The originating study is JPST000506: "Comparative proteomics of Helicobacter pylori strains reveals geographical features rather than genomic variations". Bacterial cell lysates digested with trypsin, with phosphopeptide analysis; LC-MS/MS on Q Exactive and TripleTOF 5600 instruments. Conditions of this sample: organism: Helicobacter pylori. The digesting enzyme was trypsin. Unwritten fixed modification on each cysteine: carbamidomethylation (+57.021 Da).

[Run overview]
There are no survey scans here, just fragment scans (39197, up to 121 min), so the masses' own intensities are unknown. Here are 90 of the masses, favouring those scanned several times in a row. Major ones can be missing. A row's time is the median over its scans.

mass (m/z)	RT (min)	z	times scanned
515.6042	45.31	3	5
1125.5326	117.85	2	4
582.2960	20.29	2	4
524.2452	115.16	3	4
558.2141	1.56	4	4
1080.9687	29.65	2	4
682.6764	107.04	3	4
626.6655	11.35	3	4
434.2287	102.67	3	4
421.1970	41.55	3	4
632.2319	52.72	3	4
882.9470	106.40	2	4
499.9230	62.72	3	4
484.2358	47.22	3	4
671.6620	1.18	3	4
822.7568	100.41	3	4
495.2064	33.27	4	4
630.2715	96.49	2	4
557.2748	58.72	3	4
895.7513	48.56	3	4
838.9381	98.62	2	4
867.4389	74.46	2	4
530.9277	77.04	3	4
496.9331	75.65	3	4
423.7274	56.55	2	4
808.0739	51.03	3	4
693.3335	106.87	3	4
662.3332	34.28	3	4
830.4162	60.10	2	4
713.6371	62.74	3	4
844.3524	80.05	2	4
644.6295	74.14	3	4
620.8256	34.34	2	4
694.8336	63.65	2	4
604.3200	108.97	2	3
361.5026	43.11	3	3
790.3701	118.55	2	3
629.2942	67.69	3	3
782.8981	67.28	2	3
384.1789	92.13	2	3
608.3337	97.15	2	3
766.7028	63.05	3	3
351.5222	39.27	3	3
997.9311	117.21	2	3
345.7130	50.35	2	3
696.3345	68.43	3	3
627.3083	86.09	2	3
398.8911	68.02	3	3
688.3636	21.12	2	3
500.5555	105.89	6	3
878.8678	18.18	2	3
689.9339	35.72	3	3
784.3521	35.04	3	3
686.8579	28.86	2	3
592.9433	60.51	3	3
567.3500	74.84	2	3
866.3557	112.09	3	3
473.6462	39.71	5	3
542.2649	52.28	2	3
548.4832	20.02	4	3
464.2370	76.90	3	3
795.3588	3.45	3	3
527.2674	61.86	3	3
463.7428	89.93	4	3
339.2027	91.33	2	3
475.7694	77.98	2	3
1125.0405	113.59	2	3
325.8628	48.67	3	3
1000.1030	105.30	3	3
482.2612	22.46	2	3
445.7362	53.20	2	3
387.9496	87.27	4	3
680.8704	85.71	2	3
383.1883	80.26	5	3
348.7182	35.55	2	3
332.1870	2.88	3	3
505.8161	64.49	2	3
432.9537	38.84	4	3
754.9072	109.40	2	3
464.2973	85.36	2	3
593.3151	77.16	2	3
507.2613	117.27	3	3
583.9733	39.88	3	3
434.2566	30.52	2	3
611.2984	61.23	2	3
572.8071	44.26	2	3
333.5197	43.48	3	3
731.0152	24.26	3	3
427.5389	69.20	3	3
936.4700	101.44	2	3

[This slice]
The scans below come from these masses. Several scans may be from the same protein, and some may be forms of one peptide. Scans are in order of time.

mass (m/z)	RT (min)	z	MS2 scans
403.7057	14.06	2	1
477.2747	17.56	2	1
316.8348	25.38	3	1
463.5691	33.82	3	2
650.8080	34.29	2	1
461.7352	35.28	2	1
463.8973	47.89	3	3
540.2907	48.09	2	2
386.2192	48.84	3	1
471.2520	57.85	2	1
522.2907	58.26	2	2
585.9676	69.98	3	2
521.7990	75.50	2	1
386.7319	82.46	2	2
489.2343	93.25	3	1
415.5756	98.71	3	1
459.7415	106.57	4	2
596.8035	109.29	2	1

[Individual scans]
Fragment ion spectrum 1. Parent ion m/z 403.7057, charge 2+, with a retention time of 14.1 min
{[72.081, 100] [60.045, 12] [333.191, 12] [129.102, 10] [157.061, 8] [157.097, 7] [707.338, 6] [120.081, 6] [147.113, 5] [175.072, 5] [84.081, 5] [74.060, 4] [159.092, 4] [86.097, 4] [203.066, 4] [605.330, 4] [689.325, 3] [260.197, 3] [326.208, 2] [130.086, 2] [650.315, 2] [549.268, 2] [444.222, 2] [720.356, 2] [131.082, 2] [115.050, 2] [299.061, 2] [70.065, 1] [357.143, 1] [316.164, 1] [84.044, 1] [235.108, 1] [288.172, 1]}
Candidate peptides:
* VGTSEWK: 0.99
What each peak is:
{[72.081, 100] [immonium V] [60.045, 12] [immonium S] [333.191, 12] [y2] [129.102, 10] [a2] [157.061, 8] [?] [157.097, 7] [b2] [707.338, 6] [y6] [120.081, 6] [?] [147.113, 5] [y1] [175.072, 5] [?] [84.081, 5] [immonium K-NH3] [74.060, 4] [immonium T] [159.092, 4] [immonium W] [86.097, 4] [?] [203.066, 4] [?] [605.330, 4] [?] [689.325, 3] [y6-H2O] [260.197, 3] [?] [326.208, 2] [?] [130.086, 2] [y1-NH3] [650.315, 2] [y5] [549.268, 2] [y4] [444.222, 2] [y3-H2O] [720.356, 2] [?] [131.082, 2] [?] [115.050, 2] [?] [299.061, 2] [?] [70.065, 1] [?] [357.143, 1] [?] [316.164, 1] [y2-NH3] [84.044, 1] [immonium E-H2O] [235.108, 1] [?] [288.172, 1] [?]}

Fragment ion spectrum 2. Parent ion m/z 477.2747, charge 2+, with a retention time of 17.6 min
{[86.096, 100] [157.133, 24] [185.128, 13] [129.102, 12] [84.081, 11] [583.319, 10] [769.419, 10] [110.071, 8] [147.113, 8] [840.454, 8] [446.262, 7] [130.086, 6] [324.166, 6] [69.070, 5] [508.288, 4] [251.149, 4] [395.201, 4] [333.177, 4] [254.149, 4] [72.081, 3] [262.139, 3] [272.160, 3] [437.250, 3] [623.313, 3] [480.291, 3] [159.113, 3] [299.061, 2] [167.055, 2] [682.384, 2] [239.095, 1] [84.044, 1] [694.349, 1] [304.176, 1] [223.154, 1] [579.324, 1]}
Candidate peptides:
* IASVHLADK: 0.99
What each peak is:
{[86.096, 100] [immonium L/I] [157.133, 24] [a2] [185.128, 13] [b2] [129.102, 12] [y1-H2O] [84.081, 11] [immonium K-NH3] [583.319, 10] [y5] [769.419, 10] [y7] [110.071, 8] [immonium H] [147.113, 8] [y1] [840.454, 8] [y8] [446.262, 7] [y4] [130.086, 6] [y1-NH3] [324.166, 6] [int(SVH)] [69.070, 5] [?] [508.288, 4] [b5] [251.149, 4] [int(HL)] [395.201, 4] [int(ASVH)] [333.177, 4] [y3] [254.149, 4] [b3-H2O] [72.081, 3] [immonium V] [262.139, 3] [y2] [272.160, 3] [b3] [437.250, 3] [int(SVHL)] [623.313, 3] [?] [480.291, 3] [a5] [159.113, 3] [?] [299.061, 2] [?] [167.055, 2] [?] [682.384, 2] [y6] [239.095, 1] [?] [84.044, 1] [?] [694.349, 1] [?] [304.176, 1] [?] [223.154, 1] [int(HL-CO)] [579.324, 1] [?]}

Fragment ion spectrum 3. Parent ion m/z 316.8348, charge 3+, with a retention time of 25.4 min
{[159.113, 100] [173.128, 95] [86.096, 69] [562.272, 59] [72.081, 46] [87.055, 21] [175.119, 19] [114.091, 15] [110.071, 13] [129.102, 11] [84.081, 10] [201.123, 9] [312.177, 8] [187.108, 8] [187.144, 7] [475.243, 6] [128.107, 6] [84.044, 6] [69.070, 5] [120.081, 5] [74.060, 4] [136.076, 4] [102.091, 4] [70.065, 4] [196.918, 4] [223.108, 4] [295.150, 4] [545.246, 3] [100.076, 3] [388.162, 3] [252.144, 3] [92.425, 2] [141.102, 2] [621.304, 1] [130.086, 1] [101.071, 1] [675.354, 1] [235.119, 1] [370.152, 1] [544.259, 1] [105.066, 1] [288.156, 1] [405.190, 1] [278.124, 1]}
Candidate peptides:
* SVSISYHR: 0.99
What each peak is:
{[159.113, 100] [a2] [173.128, 95] [int(SI-CO)] [86.096, 69] [immonium L/I] [562.272, 59] [y4] [72.081, 46] [immonium V] [87.055, 21] [?] [175.119, 19] [y1] [114.091, 15] [?] [110.071, 13] [immonium H] [129.102, 11] [?] [84.081, 10] [?] [201.123, 9] [int(SI)] [312.177, 8] [y2] [187.108, 8] [b2] [187.144, 7] [?] [475.243, 6] [y3] [128.107, 6] [?] [84.044, 6] [?] [69.070, 5] [?] [120.081, 5] [?] [74.060, 4] [?] [136.076, 4] [immonium Y] [102.091, 4] [?] [70.065, 4] [?] [196.918, 4] [?] [223.108, 4] [?] [295.150, 4] [y2-NH3] [545.246, 3] [y4-NH3] [100.076, 3] [?] [388.162, 3] [int(SYH)] [252.144, 3] [?] [92.425, 2] [?] [141.102, 2] [?] [621.304, 1] [?] [130.086, 1] [?] [101.071, 1] [?] [675.354, 1] [y5] [235.119, 1] [?] [370.152, 1] [int(SYH-H2O)] [544.259, 1] [y4-H2O] [105.066, 1] [?] [288.156, 1] [int(SIS)] [405.190, 1] [?] [278.124, 1] [?]}

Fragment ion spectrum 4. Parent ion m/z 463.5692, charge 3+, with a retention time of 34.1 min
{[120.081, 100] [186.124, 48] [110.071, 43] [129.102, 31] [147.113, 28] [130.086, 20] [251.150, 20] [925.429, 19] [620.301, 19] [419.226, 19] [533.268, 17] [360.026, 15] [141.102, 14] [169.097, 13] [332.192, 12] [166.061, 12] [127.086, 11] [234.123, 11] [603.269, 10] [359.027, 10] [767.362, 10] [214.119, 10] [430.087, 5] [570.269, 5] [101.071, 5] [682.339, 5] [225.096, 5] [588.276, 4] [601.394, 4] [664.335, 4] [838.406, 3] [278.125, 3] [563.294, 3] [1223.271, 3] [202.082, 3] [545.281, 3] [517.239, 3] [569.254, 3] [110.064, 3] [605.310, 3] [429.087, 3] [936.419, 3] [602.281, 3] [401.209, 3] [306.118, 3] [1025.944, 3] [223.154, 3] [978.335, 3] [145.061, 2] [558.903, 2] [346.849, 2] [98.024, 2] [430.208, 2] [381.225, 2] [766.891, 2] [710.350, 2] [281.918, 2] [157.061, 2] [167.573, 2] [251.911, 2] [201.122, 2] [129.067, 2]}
Candidate peptides:
* NVIHSAFSNSGQK: 0.99
What each peak is:
{[120.081, 100] [immonium F] [186.124, 48] [a2] [110.071, 43] [immonium H] [129.102, 31] [y1-H2O] [147.113, 28] [y1] [130.086, 20] [y1-NH3] [251.150, 20] [int(IH)] [925.429, 19] [y9] [620.301, 19] [y6] [419.226, 19] [y4] [533.268, 17] [y5] [360.026, 15] [?] [141.102, 14] [?] [169.097, 13] [?] [332.192, 12] [y3] [166.061, 12] [?] [127.086, 11] [?] [234.123, 11] [?] [603.269, 10] [y6-NH3] [359.027, 10] [?] [767.362, 10] [y7] [214.119, 10] [b2] [430.087, 5] [?] [570.269, 5] [?] [101.071, 5] [immonium Q] [682.339, 5] [?] [225.096, 5] [int(HS)] [588.276, 4] [?] [601.394, 4] [?] [664.335, 4] [?] [838.406, 3] [y8] [278.125, 3] [?] [563.294, 3] [?] [1223.271, 3] [?] [202.082, 3] [int(SN)] [545.281, 3] [?] [517.239, 3] [?] [569.254, 3] [?] [110.064, 3] [?] [605.310, 3] [b6-NH3] [429.087, 3] [?] [936.419, 3] [?] [602.281, 3] [?] [401.209, 3] [?] [306.118, 3] [?] [1025.944, 3] [?] [223.154, 3] [int(IH-CO)] [978.335, 3] [?] [145.061, 2] [int(SG)] [558.903, 2] [?] [346.849, 2] [?] [98.024, 2] [?] [430.208, 2] [?] [381.225, 2] [?] [766.891, 2] [?] [710.350, 2] [?] [281.918, 2] [?] [157.061, 2] [?] [167.573, 2] [?] [251.911, 2] [?] [201.122, 2] [?] [129.067, 2] [?]}

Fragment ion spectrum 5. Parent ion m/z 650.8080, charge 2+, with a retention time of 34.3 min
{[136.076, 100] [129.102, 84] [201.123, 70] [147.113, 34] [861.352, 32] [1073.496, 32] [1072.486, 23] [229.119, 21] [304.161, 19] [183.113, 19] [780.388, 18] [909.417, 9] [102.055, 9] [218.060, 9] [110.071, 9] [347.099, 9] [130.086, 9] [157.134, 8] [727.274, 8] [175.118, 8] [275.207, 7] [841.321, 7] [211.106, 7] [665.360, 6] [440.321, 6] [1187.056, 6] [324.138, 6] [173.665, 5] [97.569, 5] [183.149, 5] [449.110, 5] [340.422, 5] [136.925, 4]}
Candidate peptides:
* EVYEDENFKK: 0.99
What each peak is:
{[136.076, 100] [immonium Y] [129.102, 84] [y1-H2O] [201.123, 70] [a2] [147.113, 34] [y1] [861.352, 32] [?] [1073.496, 32] [?] [1072.486, 23] [y8] [229.119, 21] [b2] [304.161, 19] [?] [183.113, 19] [?] [780.388, 18] [y6] [909.417, 9] [?] [102.055, 9] [a1] [218.060, 9] [?] [110.071, 9] [?] [347.099, 9] [?] [130.086, 9] [y1-NH3] [157.134, 8] [?] [727.274, 8] [?] [175.118, 8] [?] [275.207, 7] [y2] [841.321, 7] [?] [211.106, 7] [b2-H2O] [665.360, 6] [y5] [440.321, 6] [?] [1187.056, 6] [?] [324.138, 6] [?] [173.665, 5] [?] [97.569, 5] [?] [183.149, 5] [?] [449.110, 5] [?] [340.422, 5] [?] [136.925, 4] [?]}

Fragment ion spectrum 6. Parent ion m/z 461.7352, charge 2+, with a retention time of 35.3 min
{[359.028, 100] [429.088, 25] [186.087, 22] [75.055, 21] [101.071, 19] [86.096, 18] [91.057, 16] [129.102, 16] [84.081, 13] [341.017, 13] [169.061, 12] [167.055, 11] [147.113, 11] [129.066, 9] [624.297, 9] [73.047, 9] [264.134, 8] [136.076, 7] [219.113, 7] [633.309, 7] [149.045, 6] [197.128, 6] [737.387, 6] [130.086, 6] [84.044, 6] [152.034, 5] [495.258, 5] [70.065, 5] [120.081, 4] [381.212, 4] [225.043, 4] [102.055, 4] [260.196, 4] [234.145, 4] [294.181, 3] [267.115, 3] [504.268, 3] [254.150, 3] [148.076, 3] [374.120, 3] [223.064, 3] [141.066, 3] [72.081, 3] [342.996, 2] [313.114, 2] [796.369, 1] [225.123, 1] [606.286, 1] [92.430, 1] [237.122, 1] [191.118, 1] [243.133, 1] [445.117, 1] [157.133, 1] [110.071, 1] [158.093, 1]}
Candidate peptides:
* GQIENSFK: 0.99
What each peak is:
{[359.028, 100] [?] [429.088, 25] [?] [186.087, 22] [b2] [75.055, 21] [?] [101.071, 19] [immonium Q] [86.096, 18] [immonium L/I] [91.057, 16] [?] [129.102, 16] [y1-H2O] [84.081, 13] [immonium K-NH3] [341.017, 13] [?] [169.061, 12] [b2-NH3] [167.055, 11] [?] [147.113, 11] [y1] [129.066, 9] [?] [624.297, 9] [y5] [73.047, 9] [?] [264.134, 8] [?] [136.076, 7] [?] [219.113, 7] [?] [633.309, 7] [?] [149.045, 6] [?] [197.128, 6] [?] [737.387, 6] [y6] [130.086, 6] [y1-NH3] [84.044, 6] [immonium E-H2O] [152.034, 5] [?] [495.258, 5] [y4] [70.065, 5] [?] [120.081, 4] [immonium F] [381.212, 4] [y3] [225.043, 4] [?] [102.055, 4] [immonium E] [260.196, 4] [?] [234.145, 4] [?] [294.181, 3] [y2] [267.115, 3] [?] [504.268, 3] [?] [254.150, 3] [?] [148.076, 3] [?] [374.120, 3] [?] [223.064, 3] [?] [141.066, 3] [?] [72.081, 3] [?] [342.996, 2] [?] [313.114, 2] [?] [796.369, 1] [?] [225.123, 1] [?] [606.286, 1] [y5-H2O] [92.430, 1] [?] [237.122, 1] [?] [191.118, 1] [?] [243.133, 1] [?] [445.117, 1] [?] [157.133, 1] [?] [110.071, 1] [?] [158.093, 1] [a2]}

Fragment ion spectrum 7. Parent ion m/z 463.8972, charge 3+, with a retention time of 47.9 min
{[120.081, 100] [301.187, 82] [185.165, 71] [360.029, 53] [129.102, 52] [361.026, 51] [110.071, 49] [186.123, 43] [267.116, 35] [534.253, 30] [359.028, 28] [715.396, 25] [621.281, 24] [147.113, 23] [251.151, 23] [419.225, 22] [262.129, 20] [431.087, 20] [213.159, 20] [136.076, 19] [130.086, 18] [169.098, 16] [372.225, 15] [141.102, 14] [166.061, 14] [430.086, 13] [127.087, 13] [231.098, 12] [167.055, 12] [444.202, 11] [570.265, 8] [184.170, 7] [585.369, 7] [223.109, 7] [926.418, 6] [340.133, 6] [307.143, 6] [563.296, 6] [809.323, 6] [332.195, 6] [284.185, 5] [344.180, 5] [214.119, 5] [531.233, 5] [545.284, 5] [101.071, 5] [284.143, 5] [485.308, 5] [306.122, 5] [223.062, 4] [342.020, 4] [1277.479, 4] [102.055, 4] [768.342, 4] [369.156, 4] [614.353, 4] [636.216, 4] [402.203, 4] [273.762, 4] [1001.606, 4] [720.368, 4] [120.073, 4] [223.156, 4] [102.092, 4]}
Against scan 4, this peptide measures about 0.98 Da heavier. Shared peaks include that scan's b2, y1, y3 and y4. Moved by the same mass: that scan's y5 to 534.25, y6 to 621.28, y7 to 768.34, y9 to 926.42.
Candidate peptides:
* NVIHSAFSN(deam)SGQK: 0.99
What each peak is:
{[120.081, 100] [immonium F] [301.187, 82] [?] [185.165, 71] [?] [360.029, 53] [?] [129.102, 52] [y1-H2O] [361.026, 51] [?] [110.071, 49] [immonium H] [186.123, 43] [a2] [267.116, 35] [?] [534.253, 30] [y5] [359.028, 28] [?] [715.396, 25] [?] [621.281, 24] [y6] [147.113, 23] [y1] [251.151, 23] [?] [419.225, 22] [y4] [262.129, 20] [?] [431.087, 20] [?] [213.159, 20] [?] [136.076, 19] [?] [130.086, 18] [y1-NH3] [169.098, 16] [?] [372.225, 15] [?] [141.102, 14] [?] [166.061, 14] [?] [430.086, 13] [?] [127.087, 13] [?] [231.098, 12] [?] [167.055, 12] [?] [444.202, 11] [?] [570.265, 8] [?] [184.170, 7] [?] [585.369, 7] [?] [223.109, 7] [?] [926.418, 6] [y9] [340.133, 6] [?] [307.143, 6] [?] [563.296, 6] [?] [809.323, 6] [?] [332.195, 6] [y3] [284.185, 5] [?] [344.180, 5] [?] [214.119, 5] [b2] [531.233, 5] [?] [545.284, 5] [?] [101.071, 5] [immonium Q] [284.143, 5] [?] [485.308, 5] [?] [306.122, 5] [?] [223.062, 4] [?] [342.020, 4] [?] [1277.479, 4] [?] [102.055, 4] [?] [768.342, 4] [y7] [369.156, 4] [?] [614.353, 4] [?] [636.216, 4] [?] [402.203, 4] [y4-NH3] [273.762, 4] [?] [1001.606, 4] [?] [720.368, 4] [?] [120.073, 4] [?] [223.156, 4] [?] [102.092, 4] [?]}

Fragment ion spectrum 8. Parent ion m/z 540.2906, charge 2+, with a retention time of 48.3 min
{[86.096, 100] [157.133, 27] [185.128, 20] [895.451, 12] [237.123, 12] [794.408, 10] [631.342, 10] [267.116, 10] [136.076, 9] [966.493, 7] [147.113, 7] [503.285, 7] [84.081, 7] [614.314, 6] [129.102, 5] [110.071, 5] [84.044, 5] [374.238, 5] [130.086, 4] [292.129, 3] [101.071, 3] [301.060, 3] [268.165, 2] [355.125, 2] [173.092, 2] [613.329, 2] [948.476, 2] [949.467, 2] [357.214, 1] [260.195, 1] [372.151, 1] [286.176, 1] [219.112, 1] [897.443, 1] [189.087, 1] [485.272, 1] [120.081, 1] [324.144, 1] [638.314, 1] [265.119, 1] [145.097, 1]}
Candidate peptides:
* IATYQENLK: 0.99
What each peak is:
{[86.096, 100] [immonium L/I] [157.133, 27] [a2] [185.128, 20] [b2] [895.451, 12] [y7] [237.123, 12] [int(TY-CO)] [794.408, 10] [y6] [631.342, 10] [y5] [267.116, 10] [?] [136.076, 9] [immonium Y] [966.493, 7] [y8] [147.113, 7] [y1] [503.285, 7] [y4] [84.081, 7] [immonium K-NH3] [614.314, 6] [y5-NH3] [129.102, 5] [y1-H2O] [110.071, 5] [?] [84.044, 5] [immonium E-H2O] [374.238, 5] [y3] [130.086, 4] [y1-NH3] [292.129, 3] [int(YQ)] [101.071, 3] [immonium Q] [301.060, 3] [?] [268.165, 2] [b3-H2O] [355.125, 2] [?] [173.092, 2] [int(AT)] [613.329, 2] [y5-H2O] [948.476, 2] [y8-H2O] [949.467, 2] [y8-NH3] [357.214, 1] [y3-NH3] [260.195, 1] [y2] [372.151, 1] [int(QEN)] [286.176, 1] [b3] [219.112, 1] [?] [897.443, 1] [?] [189.087, 1] [?] [485.272, 1] [y4-H2O] [120.081, 1] [?] [324.144, 1] [?] [638.314, 1] [?] [265.119, 1] [int(TY)] [145.097, 1] [int(AT-CO)]}

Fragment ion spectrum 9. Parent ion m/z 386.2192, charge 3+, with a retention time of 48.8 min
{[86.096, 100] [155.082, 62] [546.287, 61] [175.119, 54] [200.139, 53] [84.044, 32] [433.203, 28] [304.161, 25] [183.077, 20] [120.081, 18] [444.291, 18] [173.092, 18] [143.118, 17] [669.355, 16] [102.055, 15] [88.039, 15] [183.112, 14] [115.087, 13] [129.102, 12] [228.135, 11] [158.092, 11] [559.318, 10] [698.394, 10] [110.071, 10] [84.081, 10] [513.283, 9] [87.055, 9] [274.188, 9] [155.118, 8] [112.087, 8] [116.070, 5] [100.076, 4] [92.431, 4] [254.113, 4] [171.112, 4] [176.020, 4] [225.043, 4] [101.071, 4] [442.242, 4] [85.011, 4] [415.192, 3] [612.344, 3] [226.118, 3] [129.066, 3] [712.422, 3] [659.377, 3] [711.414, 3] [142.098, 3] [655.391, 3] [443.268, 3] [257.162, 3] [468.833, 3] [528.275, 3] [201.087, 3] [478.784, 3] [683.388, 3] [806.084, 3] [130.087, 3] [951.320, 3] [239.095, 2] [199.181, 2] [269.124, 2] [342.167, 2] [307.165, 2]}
Candidate peptides:
* EAAGIRDGLVR: 0.99
What each peak is:
{[86.096, 100] [immonium L/I] [155.082, 62] [?] [546.287, 61] [?] [175.119, 54] [y1] [200.139, 53] [?] [84.044, 32] [immonium E-H2O] [433.203, 28] [?] [304.161, 25] [?] [183.077, 20] [b2-H2O] [120.081, 18] [?] [444.291, 18] [y4] [173.092, 18] [a2] [143.118, 17] [?] [669.355, 16] [?] [102.055, 15] [a1] [88.039, 15] [immonium D] [183.112, 14] [?] [115.087, 13] [?] [129.102, 12] [?] [228.135, 11] [?] [158.092, 11] [y1-NH3] [559.318, 10] [y5] [698.394, 10] [y6-NH3] [110.071, 10] [?] [84.081, 10] [?] [513.283, 9] [?] [87.055, 9] [?] [274.188, 9] [y2] [155.118, 8] [?] [112.087, 8] [immonium R-NH3] [116.070, 5] [?] [100.076, 4] [?] [92.431, 4] [?] [254.113, 4] [b3-H2O] [171.112, 4] [?] [176.020, 4] [?] [225.043, 4] [?] [101.071, 4] [?] [442.242, 4] [int(GIRD)] [85.011, 4] [?] [415.192, 3] [?] [612.344, 3] [?] [226.118, 3] [?] [129.066, 3] [?] [712.422, 3] [?] [659.377, 3] [?] [711.414, 3] [?] [142.098, 3] [?] [655.391, 3] [?] [443.268, 3] [y8²⁺] [257.162, 3] [y2-NH3] [468.833, 3] [?] [528.275, 3] [?] [201.087, 3] [b2] [478.784, 3] [y9²⁺] [683.388, 3] [?] [806.084, 3] [?] [130.087, 3] [?] [951.320, 3] [?] [239.095, 2] [?] [199.181, 2] [?] [269.124, 2] [?] [342.167, 2] [?] [307.165, 2] [?]}

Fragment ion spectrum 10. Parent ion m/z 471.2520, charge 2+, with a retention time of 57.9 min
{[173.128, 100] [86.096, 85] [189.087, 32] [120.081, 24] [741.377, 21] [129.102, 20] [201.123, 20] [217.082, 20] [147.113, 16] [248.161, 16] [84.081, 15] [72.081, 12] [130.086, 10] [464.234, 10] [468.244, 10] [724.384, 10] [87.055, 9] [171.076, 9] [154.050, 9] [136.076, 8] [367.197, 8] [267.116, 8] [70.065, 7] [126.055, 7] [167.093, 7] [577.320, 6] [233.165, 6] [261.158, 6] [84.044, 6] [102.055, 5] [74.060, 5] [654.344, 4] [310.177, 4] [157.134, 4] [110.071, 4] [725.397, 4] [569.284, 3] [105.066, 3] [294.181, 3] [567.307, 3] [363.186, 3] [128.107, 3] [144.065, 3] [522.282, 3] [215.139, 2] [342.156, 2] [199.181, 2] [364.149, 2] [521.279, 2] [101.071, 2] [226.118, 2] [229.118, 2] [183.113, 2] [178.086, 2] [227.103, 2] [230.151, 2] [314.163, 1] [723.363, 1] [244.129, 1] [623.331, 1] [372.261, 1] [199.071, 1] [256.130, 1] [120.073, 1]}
Candidate peptides:
* SLSSVTGYK: 0.99
What each peak is:
{[173.128, 100] [a2] [86.096, 85] [immonium L/I] [189.087, 32] [?] [120.081, 24] [?] [741.377, 21] [y7] [129.102, 20] [y1-H2O] [201.123, 20] [b2] [217.082, 20] [?] [147.113, 16] [y1] [248.161, 16] [?] [84.081, 15] [immonium K-NH3] [72.081, 12] [immonium V] [130.086, 10] [y1-NH3] [464.234, 10] [?] [468.244, 10] [y4] [724.384, 10] [?] [87.055, 9] [?] [171.076, 9] [?] [154.050, 9] [?] [136.076, 8] [immonium Y] [367.197, 8] [y3] [267.116, 8] [?] [70.065, 7] [?] [126.055, 7] [?] [167.093, 7] [?] [577.320, 6] [?] [233.165, 6] [?] [261.158, 6] [?] [84.044, 6] [?] [102.055, 5] [?] [74.060, 5] [immonium T] [654.344, 4] [y6] [310.177, 4] [y2] [157.134, 4] [?] [110.071, 4] [?] [725.397, 4] [?] [569.284, 3] [?] [105.066, 3] [?] [294.181, 3] [?] [567.307, 3] [y5] [363.186, 3] [?] [128.107, 3] [?] [144.065, 3] [?] [522.282, 3] [?] [215.139, 2] [?] [342.156, 2] [?] [199.181, 2] [?] [364.149, 2] [?] [521.279, 2] [?] [101.071, 2] [?] [226.118, 2] [?] [229.118, 2] [?] [183.113, 2] [b2-H2O] [178.086, 2] [?] [227.103, 2] [?] [230.151, 2] [?] [314.163, 1] [?] [723.363, 1] [y7-H2O] [244.129, 1] [?] [623.331, 1] [?] [372.261, 1] [?] [199.071, 1] [?] [256.130, 1] [?] [120.073, 1] [?]}

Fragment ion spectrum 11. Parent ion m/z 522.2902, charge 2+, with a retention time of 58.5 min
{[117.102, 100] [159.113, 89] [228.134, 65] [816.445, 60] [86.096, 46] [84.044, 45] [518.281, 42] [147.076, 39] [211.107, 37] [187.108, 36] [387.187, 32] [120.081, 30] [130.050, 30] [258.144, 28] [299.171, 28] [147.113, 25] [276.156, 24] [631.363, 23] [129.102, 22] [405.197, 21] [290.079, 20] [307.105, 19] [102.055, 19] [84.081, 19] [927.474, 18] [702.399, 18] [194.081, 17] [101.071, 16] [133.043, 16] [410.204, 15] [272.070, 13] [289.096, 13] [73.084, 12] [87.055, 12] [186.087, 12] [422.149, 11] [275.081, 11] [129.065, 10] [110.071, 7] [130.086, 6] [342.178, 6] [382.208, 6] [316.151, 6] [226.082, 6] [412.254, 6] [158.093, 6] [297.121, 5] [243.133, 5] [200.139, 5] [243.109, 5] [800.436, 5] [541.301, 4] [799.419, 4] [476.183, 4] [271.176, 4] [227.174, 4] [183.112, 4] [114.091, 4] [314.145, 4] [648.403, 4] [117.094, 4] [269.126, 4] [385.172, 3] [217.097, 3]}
Candidate peptides:
* VQNALLEEK: 0.99
What each peak is:
{[117.102, 100] [?] [159.113, 89] [?] [228.134, 65] [b2] [816.445, 60] [y7] [86.096, 46] [immonium L/I] [84.044, 45] [immonium E-H2O] [518.281, 42] [y4] [147.076, 39] [?] [211.107, 37] [b2-NH3] [187.108, 36] [?] [387.187, 32] [y3-H2O] [120.081, 30] [?] [130.050, 30] [?] [258.144, 28] [y2-H2O] [299.171, 28] [int(NAL)] [147.113, 25] [y1] [276.156, 24] [y2] [631.363, 23] [y5] [129.102, 22] [y1-H2O] [405.197, 21] [y3] [290.079, 20] [?] [307.105, 19] [?] [102.055, 19] [immonium E] [84.081, 19] [immonium K-NH3] [927.474, 18] [y8-NH3] [702.399, 18] [y6] [194.081, 17] [?] [101.071, 16] [immonium Q] [133.043, 16] [?] [410.204, 15] [?] [272.070, 13] [?] [289.096, 13] [?] [73.084, 12] [?] [87.055, 12] [immonium N] [186.087, 12] [?] [422.149, 11] [?] [275.081, 11] [?] [129.065, 10] [?] [110.071, 7] [?] [130.086, 6] [y1-NH3] [342.178, 6] [b3] [382.208, 6] [?] [316.151, 6] [?] [226.082, 6] [?] [412.254, 6] [int(NALL)] [158.093, 6] [?] [297.121, 5] [?] [243.133, 5] [?] [200.139, 5] [a2] [243.109, 5] [?] [800.436, 5] [?] [541.301, 4] [?] [799.419, 4] [y7-NH3] [476.183, 4] [?] [271.176, 4] [?] [227.174, 4] [?] [183.112, 4] [?] [114.091, 4] [?] [314.145, 4] [int(QNA)] [648.403, 4] [?] [117.094, 4] [?] [269.126, 4] [?] [385.172, 3] [?] [217.097, 3] [?]}

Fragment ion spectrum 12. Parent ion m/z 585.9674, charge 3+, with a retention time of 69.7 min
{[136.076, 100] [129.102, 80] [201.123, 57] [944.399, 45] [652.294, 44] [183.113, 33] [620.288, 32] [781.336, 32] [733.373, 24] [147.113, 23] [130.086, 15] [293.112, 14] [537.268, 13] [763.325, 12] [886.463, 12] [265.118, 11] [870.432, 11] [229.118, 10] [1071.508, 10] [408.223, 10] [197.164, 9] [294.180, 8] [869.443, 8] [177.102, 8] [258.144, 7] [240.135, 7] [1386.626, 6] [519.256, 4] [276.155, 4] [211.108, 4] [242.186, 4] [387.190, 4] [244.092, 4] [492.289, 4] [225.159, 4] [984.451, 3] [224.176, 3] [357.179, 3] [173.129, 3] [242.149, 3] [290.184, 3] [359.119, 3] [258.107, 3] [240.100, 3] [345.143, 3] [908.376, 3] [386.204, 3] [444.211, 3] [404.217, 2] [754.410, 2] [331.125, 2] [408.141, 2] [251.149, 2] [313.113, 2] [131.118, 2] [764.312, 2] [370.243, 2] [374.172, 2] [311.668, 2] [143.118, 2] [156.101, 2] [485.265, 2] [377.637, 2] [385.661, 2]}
Candidate peptides:
* KLQDSISNHLSEQEK: 0.99
What each peak is:
{[136.076, 100] [?] [129.102, 80] [y1-H2O] [201.123, 57] [?] [944.399, 45] [?] [652.294, 44] [?] [183.113, 33] [?] [620.288, 32] [y5] [781.336, 32] [?] [733.373, 24] [y6] [147.113, 23] [y1] [130.086, 15] [y1-NH3] [293.112, 14] [?] [537.268, 13] [?] [763.325, 12] [?] [886.463, 12] [b8] [265.118, 11] [?] [870.432, 11] [y7] [229.118, 10] [?] [1071.508, 10] [y9] [408.223, 10] [?] [197.164, 9] [?] [294.180, 8] [?] [869.443, 8] [b8-NH3] [177.102, 8] [?] [258.144, 7] [y2-H2O] [240.135, 7] [?] [1386.626, 6] [?] [519.256, 4] [?] [276.155, 4] [y2] [211.108, 4] [?] [242.186, 4] [b2] [387.190, 4] [y3-NH3] [244.092, 4] [?] [492.289, 4] [?] [225.159, 4] [b2-NH3] [984.451, 3] [?] [224.176, 3] [b2-H2O] [357.179, 3] [int(LQD)] [173.129, 3] [?] [242.149, 3] [?] [290.184, 3] [?] [359.119, 3] [?] [258.107, 3] [?] [240.100, 3] [?] [345.143, 3] [int(SEQ)] [908.376, 3] [?] [386.204, 3] [y3-H2O] [444.211, 3] [int(LQDS)] [404.217, 2] [y3] [754.410, 2] [b7-H2O] [331.125, 2] [int(QDS)] [408.141, 2] [?] [251.149, 2] [?] [313.113, 2] [int(QDS-H2O)] [131.118, 2] [?] [764.312, 2] [?] [370.243, 2] [b3] [374.172, 2] [?] [311.668, 2] [?] [143.118, 2] [?] [156.101, 2] [?] [485.265, 2] [?] [377.637, 2] [?] [385.661, 2] [?]}

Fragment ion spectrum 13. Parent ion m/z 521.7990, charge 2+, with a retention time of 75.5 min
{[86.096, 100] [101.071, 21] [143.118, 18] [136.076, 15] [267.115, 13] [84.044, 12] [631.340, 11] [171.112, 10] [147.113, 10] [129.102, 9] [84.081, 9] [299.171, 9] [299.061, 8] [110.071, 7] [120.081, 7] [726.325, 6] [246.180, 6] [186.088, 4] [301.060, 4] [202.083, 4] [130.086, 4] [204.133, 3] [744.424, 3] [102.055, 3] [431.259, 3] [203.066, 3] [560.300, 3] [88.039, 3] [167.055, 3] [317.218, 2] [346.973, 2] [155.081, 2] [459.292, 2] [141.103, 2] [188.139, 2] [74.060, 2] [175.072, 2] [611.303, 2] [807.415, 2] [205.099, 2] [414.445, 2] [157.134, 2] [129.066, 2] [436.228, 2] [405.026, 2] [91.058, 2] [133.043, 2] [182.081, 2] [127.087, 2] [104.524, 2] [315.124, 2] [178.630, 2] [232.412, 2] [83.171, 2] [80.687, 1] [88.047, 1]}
Candidate peptides:
* LGQIAEGLNK: 0.90
What each peak is:
{[86.096, 100] [immonium L/I] [101.071, 21] [immonium Q] [143.118, 18] [a2] [136.076, 15] [?] [267.115, 13] [?] [84.044, 12] [immonium E-H2O] [631.340, 11] [y6] [171.112, 10] [b2] [147.113, 10] [y1] [129.102, 9] [y1-H2O] [84.081, 9] [immonium K-NH3] [299.171, 9] [b3] [299.061, 8] [?] [110.071, 7] [?] [120.081, 7] [?] [726.325, 6] [?] [246.180, 6] [?] [186.088, 4] [int(GQ)] [301.060, 4] [?] [202.083, 4] [?] [130.086, 4] [y1-NH3] [204.133, 3] [?] [744.424, 3] [y7] [102.055, 3] [immonium E] [431.259, 3] [y4] [203.066, 3] [?] [560.300, 3] [y5] [88.039, 3] [?] [167.055, 3] [?] [317.218, 2] [?] [346.973, 2] [?] [155.081, 2] [?] [459.292, 2] [?] [141.103, 2] [?] [188.139, 2] [?] [74.060, 2] [?] [175.072, 2] [?] [611.303, 2] [?] [807.415, 2] [?] [205.099, 2] [?] [414.445, 2] [?] [157.134, 2] [?] [129.066, 2] [?] [436.228, 2] [?] [405.026, 2] [?] [91.058, 2] [?] [133.043, 2] [?] [182.081, 2] [?] [127.087, 2] [?] [104.524, 2] [?] [315.124, 2] [?] [178.630, 2] [?] [232.412, 2] [?] [83.171, 2] [?] [80.687, 1] [?] [88.047, 1] [?]}

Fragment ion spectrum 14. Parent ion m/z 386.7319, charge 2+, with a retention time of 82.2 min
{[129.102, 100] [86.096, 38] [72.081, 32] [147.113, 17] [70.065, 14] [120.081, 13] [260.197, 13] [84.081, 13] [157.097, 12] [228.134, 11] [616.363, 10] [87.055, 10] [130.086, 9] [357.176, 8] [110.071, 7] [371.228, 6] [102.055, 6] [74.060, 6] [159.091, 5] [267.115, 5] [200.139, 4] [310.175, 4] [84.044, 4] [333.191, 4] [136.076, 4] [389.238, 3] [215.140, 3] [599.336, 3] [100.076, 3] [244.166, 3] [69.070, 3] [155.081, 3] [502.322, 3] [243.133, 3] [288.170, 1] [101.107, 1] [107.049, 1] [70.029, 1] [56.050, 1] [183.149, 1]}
Candidate peptides:
* GVNLELK: 0.99
What each peak is:
{[129.102, 100] [a2] [86.096, 38] [immonium L/I] [72.081, 32] [immonium V] [147.113, 17] [y1] [70.065, 14] [?] [120.081, 13] [?] [260.197, 13] [y2] [84.081, 13] [immonium K-NH3] [157.097, 12] [b2] [228.134, 11] [int(NL)] [616.363, 10] [y5] [87.055, 10] [immonium N] [130.086, 9] [y1-NH3] [357.176, 8] [int(NLE)] [110.071, 7] [?] [371.228, 6] [y3-H2O] [102.055, 6] [immonium E] [74.060, 6] [?] [159.091, 5] [?] [267.115, 5] [?] [200.139, 4] [int(NL-CO)] [310.175, 4] [?] [84.044, 4] [immonium E-H2O] [333.191, 4] [?] [136.076, 4] [?] [389.238, 3] [y3] [215.140, 3] [int(LE-CO)] [599.336, 3] [y5-NH3] [100.076, 3] [?] [244.166, 3] [?] [69.070, 3] [?] [155.081, 3] [?] [502.322, 3] [y4] [243.133, 3] [int(LE)] [288.170, 1] [?] [101.107, 1] [immonium K] [107.049, 1] [?] [70.029, 1] [?] [56.050, 1] [?] [183.149, 1] [?]}

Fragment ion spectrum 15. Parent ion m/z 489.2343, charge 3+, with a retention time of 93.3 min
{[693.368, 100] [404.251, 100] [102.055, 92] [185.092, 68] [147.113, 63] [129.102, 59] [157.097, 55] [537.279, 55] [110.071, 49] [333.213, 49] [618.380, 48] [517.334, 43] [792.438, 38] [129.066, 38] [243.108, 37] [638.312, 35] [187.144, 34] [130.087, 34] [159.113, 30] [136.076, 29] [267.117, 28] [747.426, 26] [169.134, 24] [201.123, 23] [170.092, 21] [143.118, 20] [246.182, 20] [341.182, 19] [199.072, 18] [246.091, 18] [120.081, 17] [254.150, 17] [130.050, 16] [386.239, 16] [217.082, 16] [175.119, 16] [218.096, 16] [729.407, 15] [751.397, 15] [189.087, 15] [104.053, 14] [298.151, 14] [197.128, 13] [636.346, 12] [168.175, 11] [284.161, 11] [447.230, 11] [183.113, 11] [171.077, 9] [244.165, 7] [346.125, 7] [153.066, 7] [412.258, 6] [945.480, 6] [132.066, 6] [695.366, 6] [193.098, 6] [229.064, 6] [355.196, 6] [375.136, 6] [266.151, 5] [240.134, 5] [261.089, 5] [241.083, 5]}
Candidate peptides:
* GANMESEETIASVK: 0.99
What each peak is:
{[693.368, 100] [?] [404.251, 100] [y4] [102.055, 92] [immonium E] [185.092, 68] [?] [147.113, 63] [y1] [129.102, 59] [y1-H2O] [157.097, 55] [?] [537.279, 55] [?] [110.071, 49] [?] [333.213, 49] [y3] [618.380, 48] [y6] [517.334, 43] [y5] [792.438, 38] [?] [129.066, 38] [b2] [243.108, 37] [b3] [638.312, 35] [?] [187.144, 34] [?] [130.087, 34] [y1-NH3] [159.113, 30] [?] [136.076, 29] [?] [267.117, 28] [?] [747.426, 26] [y7] [169.134, 24] [?] [201.123, 23] [?] [170.092, 21] [?] [143.118, 20] [?] [246.182, 20] [y2] [341.182, 19] [?] [199.072, 18] [?] [246.091, 18] [?] [120.081, 17] [?] [254.150, 17] [?] [130.050, 16] [?] [386.239, 16] [y4-H2O] [217.082, 16] [?] [175.119, 16] [?] [218.096, 16] [?] [729.407, 15] [y7-H2O] [751.397, 15] [?] [189.087, 15] [?] [104.053, 14] [immonium M] [298.151, 14] [?] [197.128, 13] [?] [636.346, 12] [?] [168.175, 11] [?] [284.161, 11] [?] [447.230, 11] [?] [183.113, 11] [?] [171.077, 9] [?] [244.165, 7] [?] [346.125, 7] [int(ESE)] [153.066, 7] [?] [412.258, 6] [?] [945.480, 6] [y9-H2O] [132.066, 6] [?] [695.366, 6] [?] [193.098, 6] [?] [229.064, 6] [?] [355.196, 6] [?] [375.136, 6] [int(NME)] [266.151, 5] [?] [240.134, 5] [?] [261.089, 5] [?] [241.083, 5] [?]}

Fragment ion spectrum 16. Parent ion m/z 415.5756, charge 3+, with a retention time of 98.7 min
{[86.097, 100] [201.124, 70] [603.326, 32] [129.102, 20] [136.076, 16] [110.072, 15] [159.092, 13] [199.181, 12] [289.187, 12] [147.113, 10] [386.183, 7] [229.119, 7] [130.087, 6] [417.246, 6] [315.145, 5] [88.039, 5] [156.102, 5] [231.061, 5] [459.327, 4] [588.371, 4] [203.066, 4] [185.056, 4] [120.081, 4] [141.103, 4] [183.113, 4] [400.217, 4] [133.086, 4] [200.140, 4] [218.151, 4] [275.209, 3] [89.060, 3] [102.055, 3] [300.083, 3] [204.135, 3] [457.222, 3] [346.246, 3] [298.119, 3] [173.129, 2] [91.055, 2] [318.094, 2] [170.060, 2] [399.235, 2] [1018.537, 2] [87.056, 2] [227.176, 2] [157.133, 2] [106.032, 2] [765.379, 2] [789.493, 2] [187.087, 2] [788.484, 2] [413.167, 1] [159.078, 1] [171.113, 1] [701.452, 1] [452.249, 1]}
Candidate peptides:
* IIDDSLELAKK: 0.99
What each peak is:
{[86.097, 100] [immonium L/I] [201.124, 70] [?] [603.326, 32] [?] [129.102, 20] [y1-H2O] [136.076, 16] [?] [110.072, 15] [?] [159.092, 13] [?] [199.181, 12] [a2] [289.187, 12] [?] [147.113, 10] [y1] [386.183, 7] [?] [229.119, 7] [?] [130.087, 6] [y1-NH3] [417.246, 6] [?] [315.145, 5] [?] [88.039, 5] [immonium D] [156.102, 5] [?] [231.061, 5] [?] [459.327, 4] [y4] [588.371, 4] [y5] [203.066, 4] [?] [185.056, 4] [?] [120.081, 4] [?] [141.103, 4] [?] [183.113, 4] [?] [400.217, 4] [?] [133.086, 4] [?] [200.140, 4] [?] [218.151, 4] [?] [275.209, 3] [y2] [89.060, 3] [?] [102.055, 3] [immonium E] [300.083, 3] [int(DDS-H2O)] [204.135, 3] [?] [457.222, 3] [b4] [346.246, 3] [y3] [298.119, 3] [?] [173.129, 2] [?] [91.055, 2] [?] [318.094, 2] [int(DDS)] [170.060, 2] [?] [399.235, 2] [?] [1018.537, 2] [y9] [87.056, 2] [?] [227.176, 2] [b2] [157.133, 2] [?] [106.032, 2] [?] [765.379, 2] [?] [789.493, 2] [y7 13C] [187.087, 2] [?] [788.484, 2] [y7] [413.167, 1] [?] [159.078, 1] [?] [171.113, 1] [?] [701.452, 1] [y6] [452.249, 1] [?]}

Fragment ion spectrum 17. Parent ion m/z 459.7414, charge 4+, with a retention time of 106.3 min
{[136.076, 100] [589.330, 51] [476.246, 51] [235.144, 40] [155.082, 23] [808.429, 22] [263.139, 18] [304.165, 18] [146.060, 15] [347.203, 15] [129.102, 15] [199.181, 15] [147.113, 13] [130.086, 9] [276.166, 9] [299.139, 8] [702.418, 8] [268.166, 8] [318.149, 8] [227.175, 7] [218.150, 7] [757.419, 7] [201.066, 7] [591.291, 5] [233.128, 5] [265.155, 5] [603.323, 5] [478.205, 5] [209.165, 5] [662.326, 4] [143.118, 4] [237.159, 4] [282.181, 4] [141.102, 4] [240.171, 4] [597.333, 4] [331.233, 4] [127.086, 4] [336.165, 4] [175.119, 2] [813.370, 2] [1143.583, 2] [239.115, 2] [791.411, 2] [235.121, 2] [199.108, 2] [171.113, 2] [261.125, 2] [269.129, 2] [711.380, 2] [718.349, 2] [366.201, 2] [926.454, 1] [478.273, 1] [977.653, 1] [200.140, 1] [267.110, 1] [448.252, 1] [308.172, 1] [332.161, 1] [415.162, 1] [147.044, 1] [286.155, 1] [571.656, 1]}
Candidate peptides:
* VYYPGLPTHPNHELAK: 0.99
What each peak is:
{[136.076, 100] [immonium Y] [589.330, 51] [?] [476.246, 51] [?] [235.144, 40] [a2] [155.082, 23] [?] [808.429, 22] [y7] [263.139, 18] [b2] [304.165, 18] [?] [146.060, 15] [?] [347.203, 15] [?] [129.102, 15] [y1-H2O] [199.181, 15] [?] [147.113, 13] [y1] [130.086, 9] [y1-NH3] [276.166, 9] [?] [299.139, 8] [?] [702.418, 8] [?] [268.166, 8] [int(PGL)] [318.149, 8] [?] [227.175, 7] [?] [218.150, 7] [y2] [757.419, 7] [?] [201.066, 7] [?] [591.291, 5] [int(PNHEL)] [233.128, 5] [?] [265.155, 5] [?] [603.323, 5] [int(PGLPTH)] [478.205, 5] [int(PNHE)] [209.165, 5] [?] [662.326, 4] [int(PNHELA)] [143.118, 4] [?] [237.159, 4] [?] [282.181, 4] [?] [141.102, 4] [?] [240.171, 4] [?] [597.333, 4] [y5] [331.233, 4] [y3] [127.086, 4] [?] [336.165, 4] [int(PTH)] [175.119, 2] [?] [813.370, 2] [?] [1143.583, 2] [y10] [239.115, 2] [?] [791.411, 2] [y7-NH3] [235.121, 2] [?] [199.108, 2] [?] [171.113, 2] [?] [261.125, 2] [?] [269.129, 2] [?] [711.380, 2] [y6] [718.349, 2] [?] [366.201, 2] [?] [926.454, 1] [?] [478.273, 1] [?] [977.653, 1] [?] [200.140, 1] [y2-H2O] [267.110, 1] [?] [448.252, 1] [?] [308.172, 1] [?] [332.161, 1] [?] [415.162, 1] [?] [147.044, 1] [?] [286.155, 1] [?] [571.656, 1] [?]}

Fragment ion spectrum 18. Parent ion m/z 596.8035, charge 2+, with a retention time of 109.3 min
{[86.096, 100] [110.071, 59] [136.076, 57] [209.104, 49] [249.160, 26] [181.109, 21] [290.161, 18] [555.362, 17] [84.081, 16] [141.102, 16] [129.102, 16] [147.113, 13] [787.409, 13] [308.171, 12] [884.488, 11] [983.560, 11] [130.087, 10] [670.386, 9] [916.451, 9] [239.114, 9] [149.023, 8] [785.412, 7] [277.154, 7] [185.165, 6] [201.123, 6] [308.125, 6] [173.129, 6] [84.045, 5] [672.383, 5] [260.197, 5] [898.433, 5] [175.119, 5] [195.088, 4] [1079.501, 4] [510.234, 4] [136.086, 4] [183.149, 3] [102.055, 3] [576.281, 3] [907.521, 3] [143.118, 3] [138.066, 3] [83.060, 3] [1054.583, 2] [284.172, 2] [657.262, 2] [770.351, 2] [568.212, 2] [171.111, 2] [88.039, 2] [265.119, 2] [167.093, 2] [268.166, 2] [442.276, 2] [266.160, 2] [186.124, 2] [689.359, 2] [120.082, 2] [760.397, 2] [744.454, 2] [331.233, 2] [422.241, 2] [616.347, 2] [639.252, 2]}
Candidate peptides:
* IYEN(deam)GFHALK: 0.90
What each peak is:
{[86.096, 100] [immonium L/I] [110.071, 59] [immonium H] [136.076, 57] [immonium Y] [209.104, 49] [int(HA)] [249.160, 26] [a2] [181.109, 21] [int(HA-CO)] [290.161, 18] [?] [555.362, 17] [?] [84.081, 16] [immonium K-NH3] [141.102, 16] [?] [129.102, 16] [y1-H2O] [147.113, 13] [y1] [787.409, 13] [y7] [308.171, 12] [?] [884.488, 11] [?] [983.560, 11] [?] [130.087, 10] [y1-NH3] [670.386, 9] [?] [916.451, 9] [y8] [239.114, 9] [?] [149.023, 8] [?] [785.412, 7] [?] [277.154, 7] [b2] [185.165, 6] [?] [201.123, 6] [?] [308.125, 6] [?] [173.129, 6] [?] [84.045, 5] [immonium E-H2O] [672.383, 5] [y6] [260.197, 5] [y2] [898.433, 5] [y8-H2O] [175.119, 5] [?] [195.088, 4] [?] [1079.501, 4] [?] [510.234, 4] [?] [136.086, 4] [?] [183.149, 3] [?] [102.055, 3] [immonium E] [576.281, 3] [?] [907.521, 3] [?] [143.118, 3] [?] [138.066, 3] [?] [83.060, 3] [?] [1054.583, 2] [?] [284.172, 2] [?] [657.262, 2] [?] [770.351, 2] [?] [568.212, 2] [?] [171.111, 2] [?] [88.039, 2] [?] [265.119, 2] [?] [167.093, 2] [?] [268.166, 2] [?] [442.276, 2] [?] [266.160, 2] [?] [186.124, 2] [?] [689.359, 2] [?] [120.082, 2] [immonium F] [760.397, 2] [?] [744.454, 2] [?] [331.233, 2] [y3] [422.241, 2] [?] [616.347, 2] [?] [639.252, 2] [?]}

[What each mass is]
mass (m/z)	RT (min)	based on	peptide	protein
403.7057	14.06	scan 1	VGTSEWK	L-glutamate gamma-semialdehyde dehydrogenase (A0A7K1NZN3)
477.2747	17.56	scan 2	IASVHLADK	L-glutamate gamma-semialdehyde dehydrogenase (A0A7K1NZN3)
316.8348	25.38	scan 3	SVSISYHR	L-glutamate gamma-semialdehyde dehydrogenase (A0A7K1NZN3)
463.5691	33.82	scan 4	NVIHSAFSNSGQK	L-glutamate gamma-semialdehyde dehydrogenase (A0A7K1NZN3)
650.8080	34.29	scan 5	EVYEDENFKK	L-glutamate gamma-semialdehyde dehydrogenase (A0A7K1NZN3)
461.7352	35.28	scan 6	GQIENSFK	Outer membrane protein (A0AAE5NYF9)
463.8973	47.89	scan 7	NVIHSAFSN(deam)SGQK	L-glutamate gamma-semialdehyde dehydrogenase (A0A7K1NZN3)
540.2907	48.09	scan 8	IATYQENLK	Outer membrane protein (A0AAE5NYF9)
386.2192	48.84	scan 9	EAAGIRDGLVR	metB
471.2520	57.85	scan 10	SLSSVTGYK	L-glutamate gamma-semialdehyde dehydrogenase (A0A7K1NZN3)
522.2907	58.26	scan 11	VQNALLEEK	parB
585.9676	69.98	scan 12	KLQDSISNHLSEQEK	L-glutamate gamma-semialdehyde dehydrogenase (A0A7K1NZN3)
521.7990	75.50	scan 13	LGQIAEGLNK	a variant or close relative of Outer membrane protein (A0AAE5NYF9)
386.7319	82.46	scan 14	GVNLELK	metN
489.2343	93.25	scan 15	GANMESEETIASVK	L-glutamate gamma-semialdehyde dehydrogenase (A0A7K1NZN3)
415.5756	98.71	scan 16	IIDDSLELAKK	L-glutamate gamma-semialdehyde dehydrogenase (A0A7K1NZN3)
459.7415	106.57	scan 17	VYYPGLPTHPNHELAK	metB
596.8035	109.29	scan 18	IYEN(deam)GFHALK	metN

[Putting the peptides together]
- Scans 1, 2, 3, 4, 5, 7, 10, 12, 15 and 16: 9 peptides of L-glutamate gamma-semialdehyde dehydrogenase (F7218_02085, A0A7K1NZN3). These scans cover residues 4-28, 289-302, 429-435, 535-543, 670-678, 761-773, 785-794 and 1156-1163 of its 1185 residues.
- Scans 6, 8 and 13: 3 peptides of Outer membrane protein (BB406_03575, A0AAE5NYF9) or of its close relatives.
- Scans 9 and 17: 2 peptides of Cystathionine gamma-synthase (metB, Q9ZMW7). These scans cover residues 272-287 and 347-357 of its 380 residues.
- Scans 14 and 18: 2 peptides of Cell division ATP-binding protein FtsE (metN, A0A377RQR1). These scans cover residues 18-34 of its 334 residues.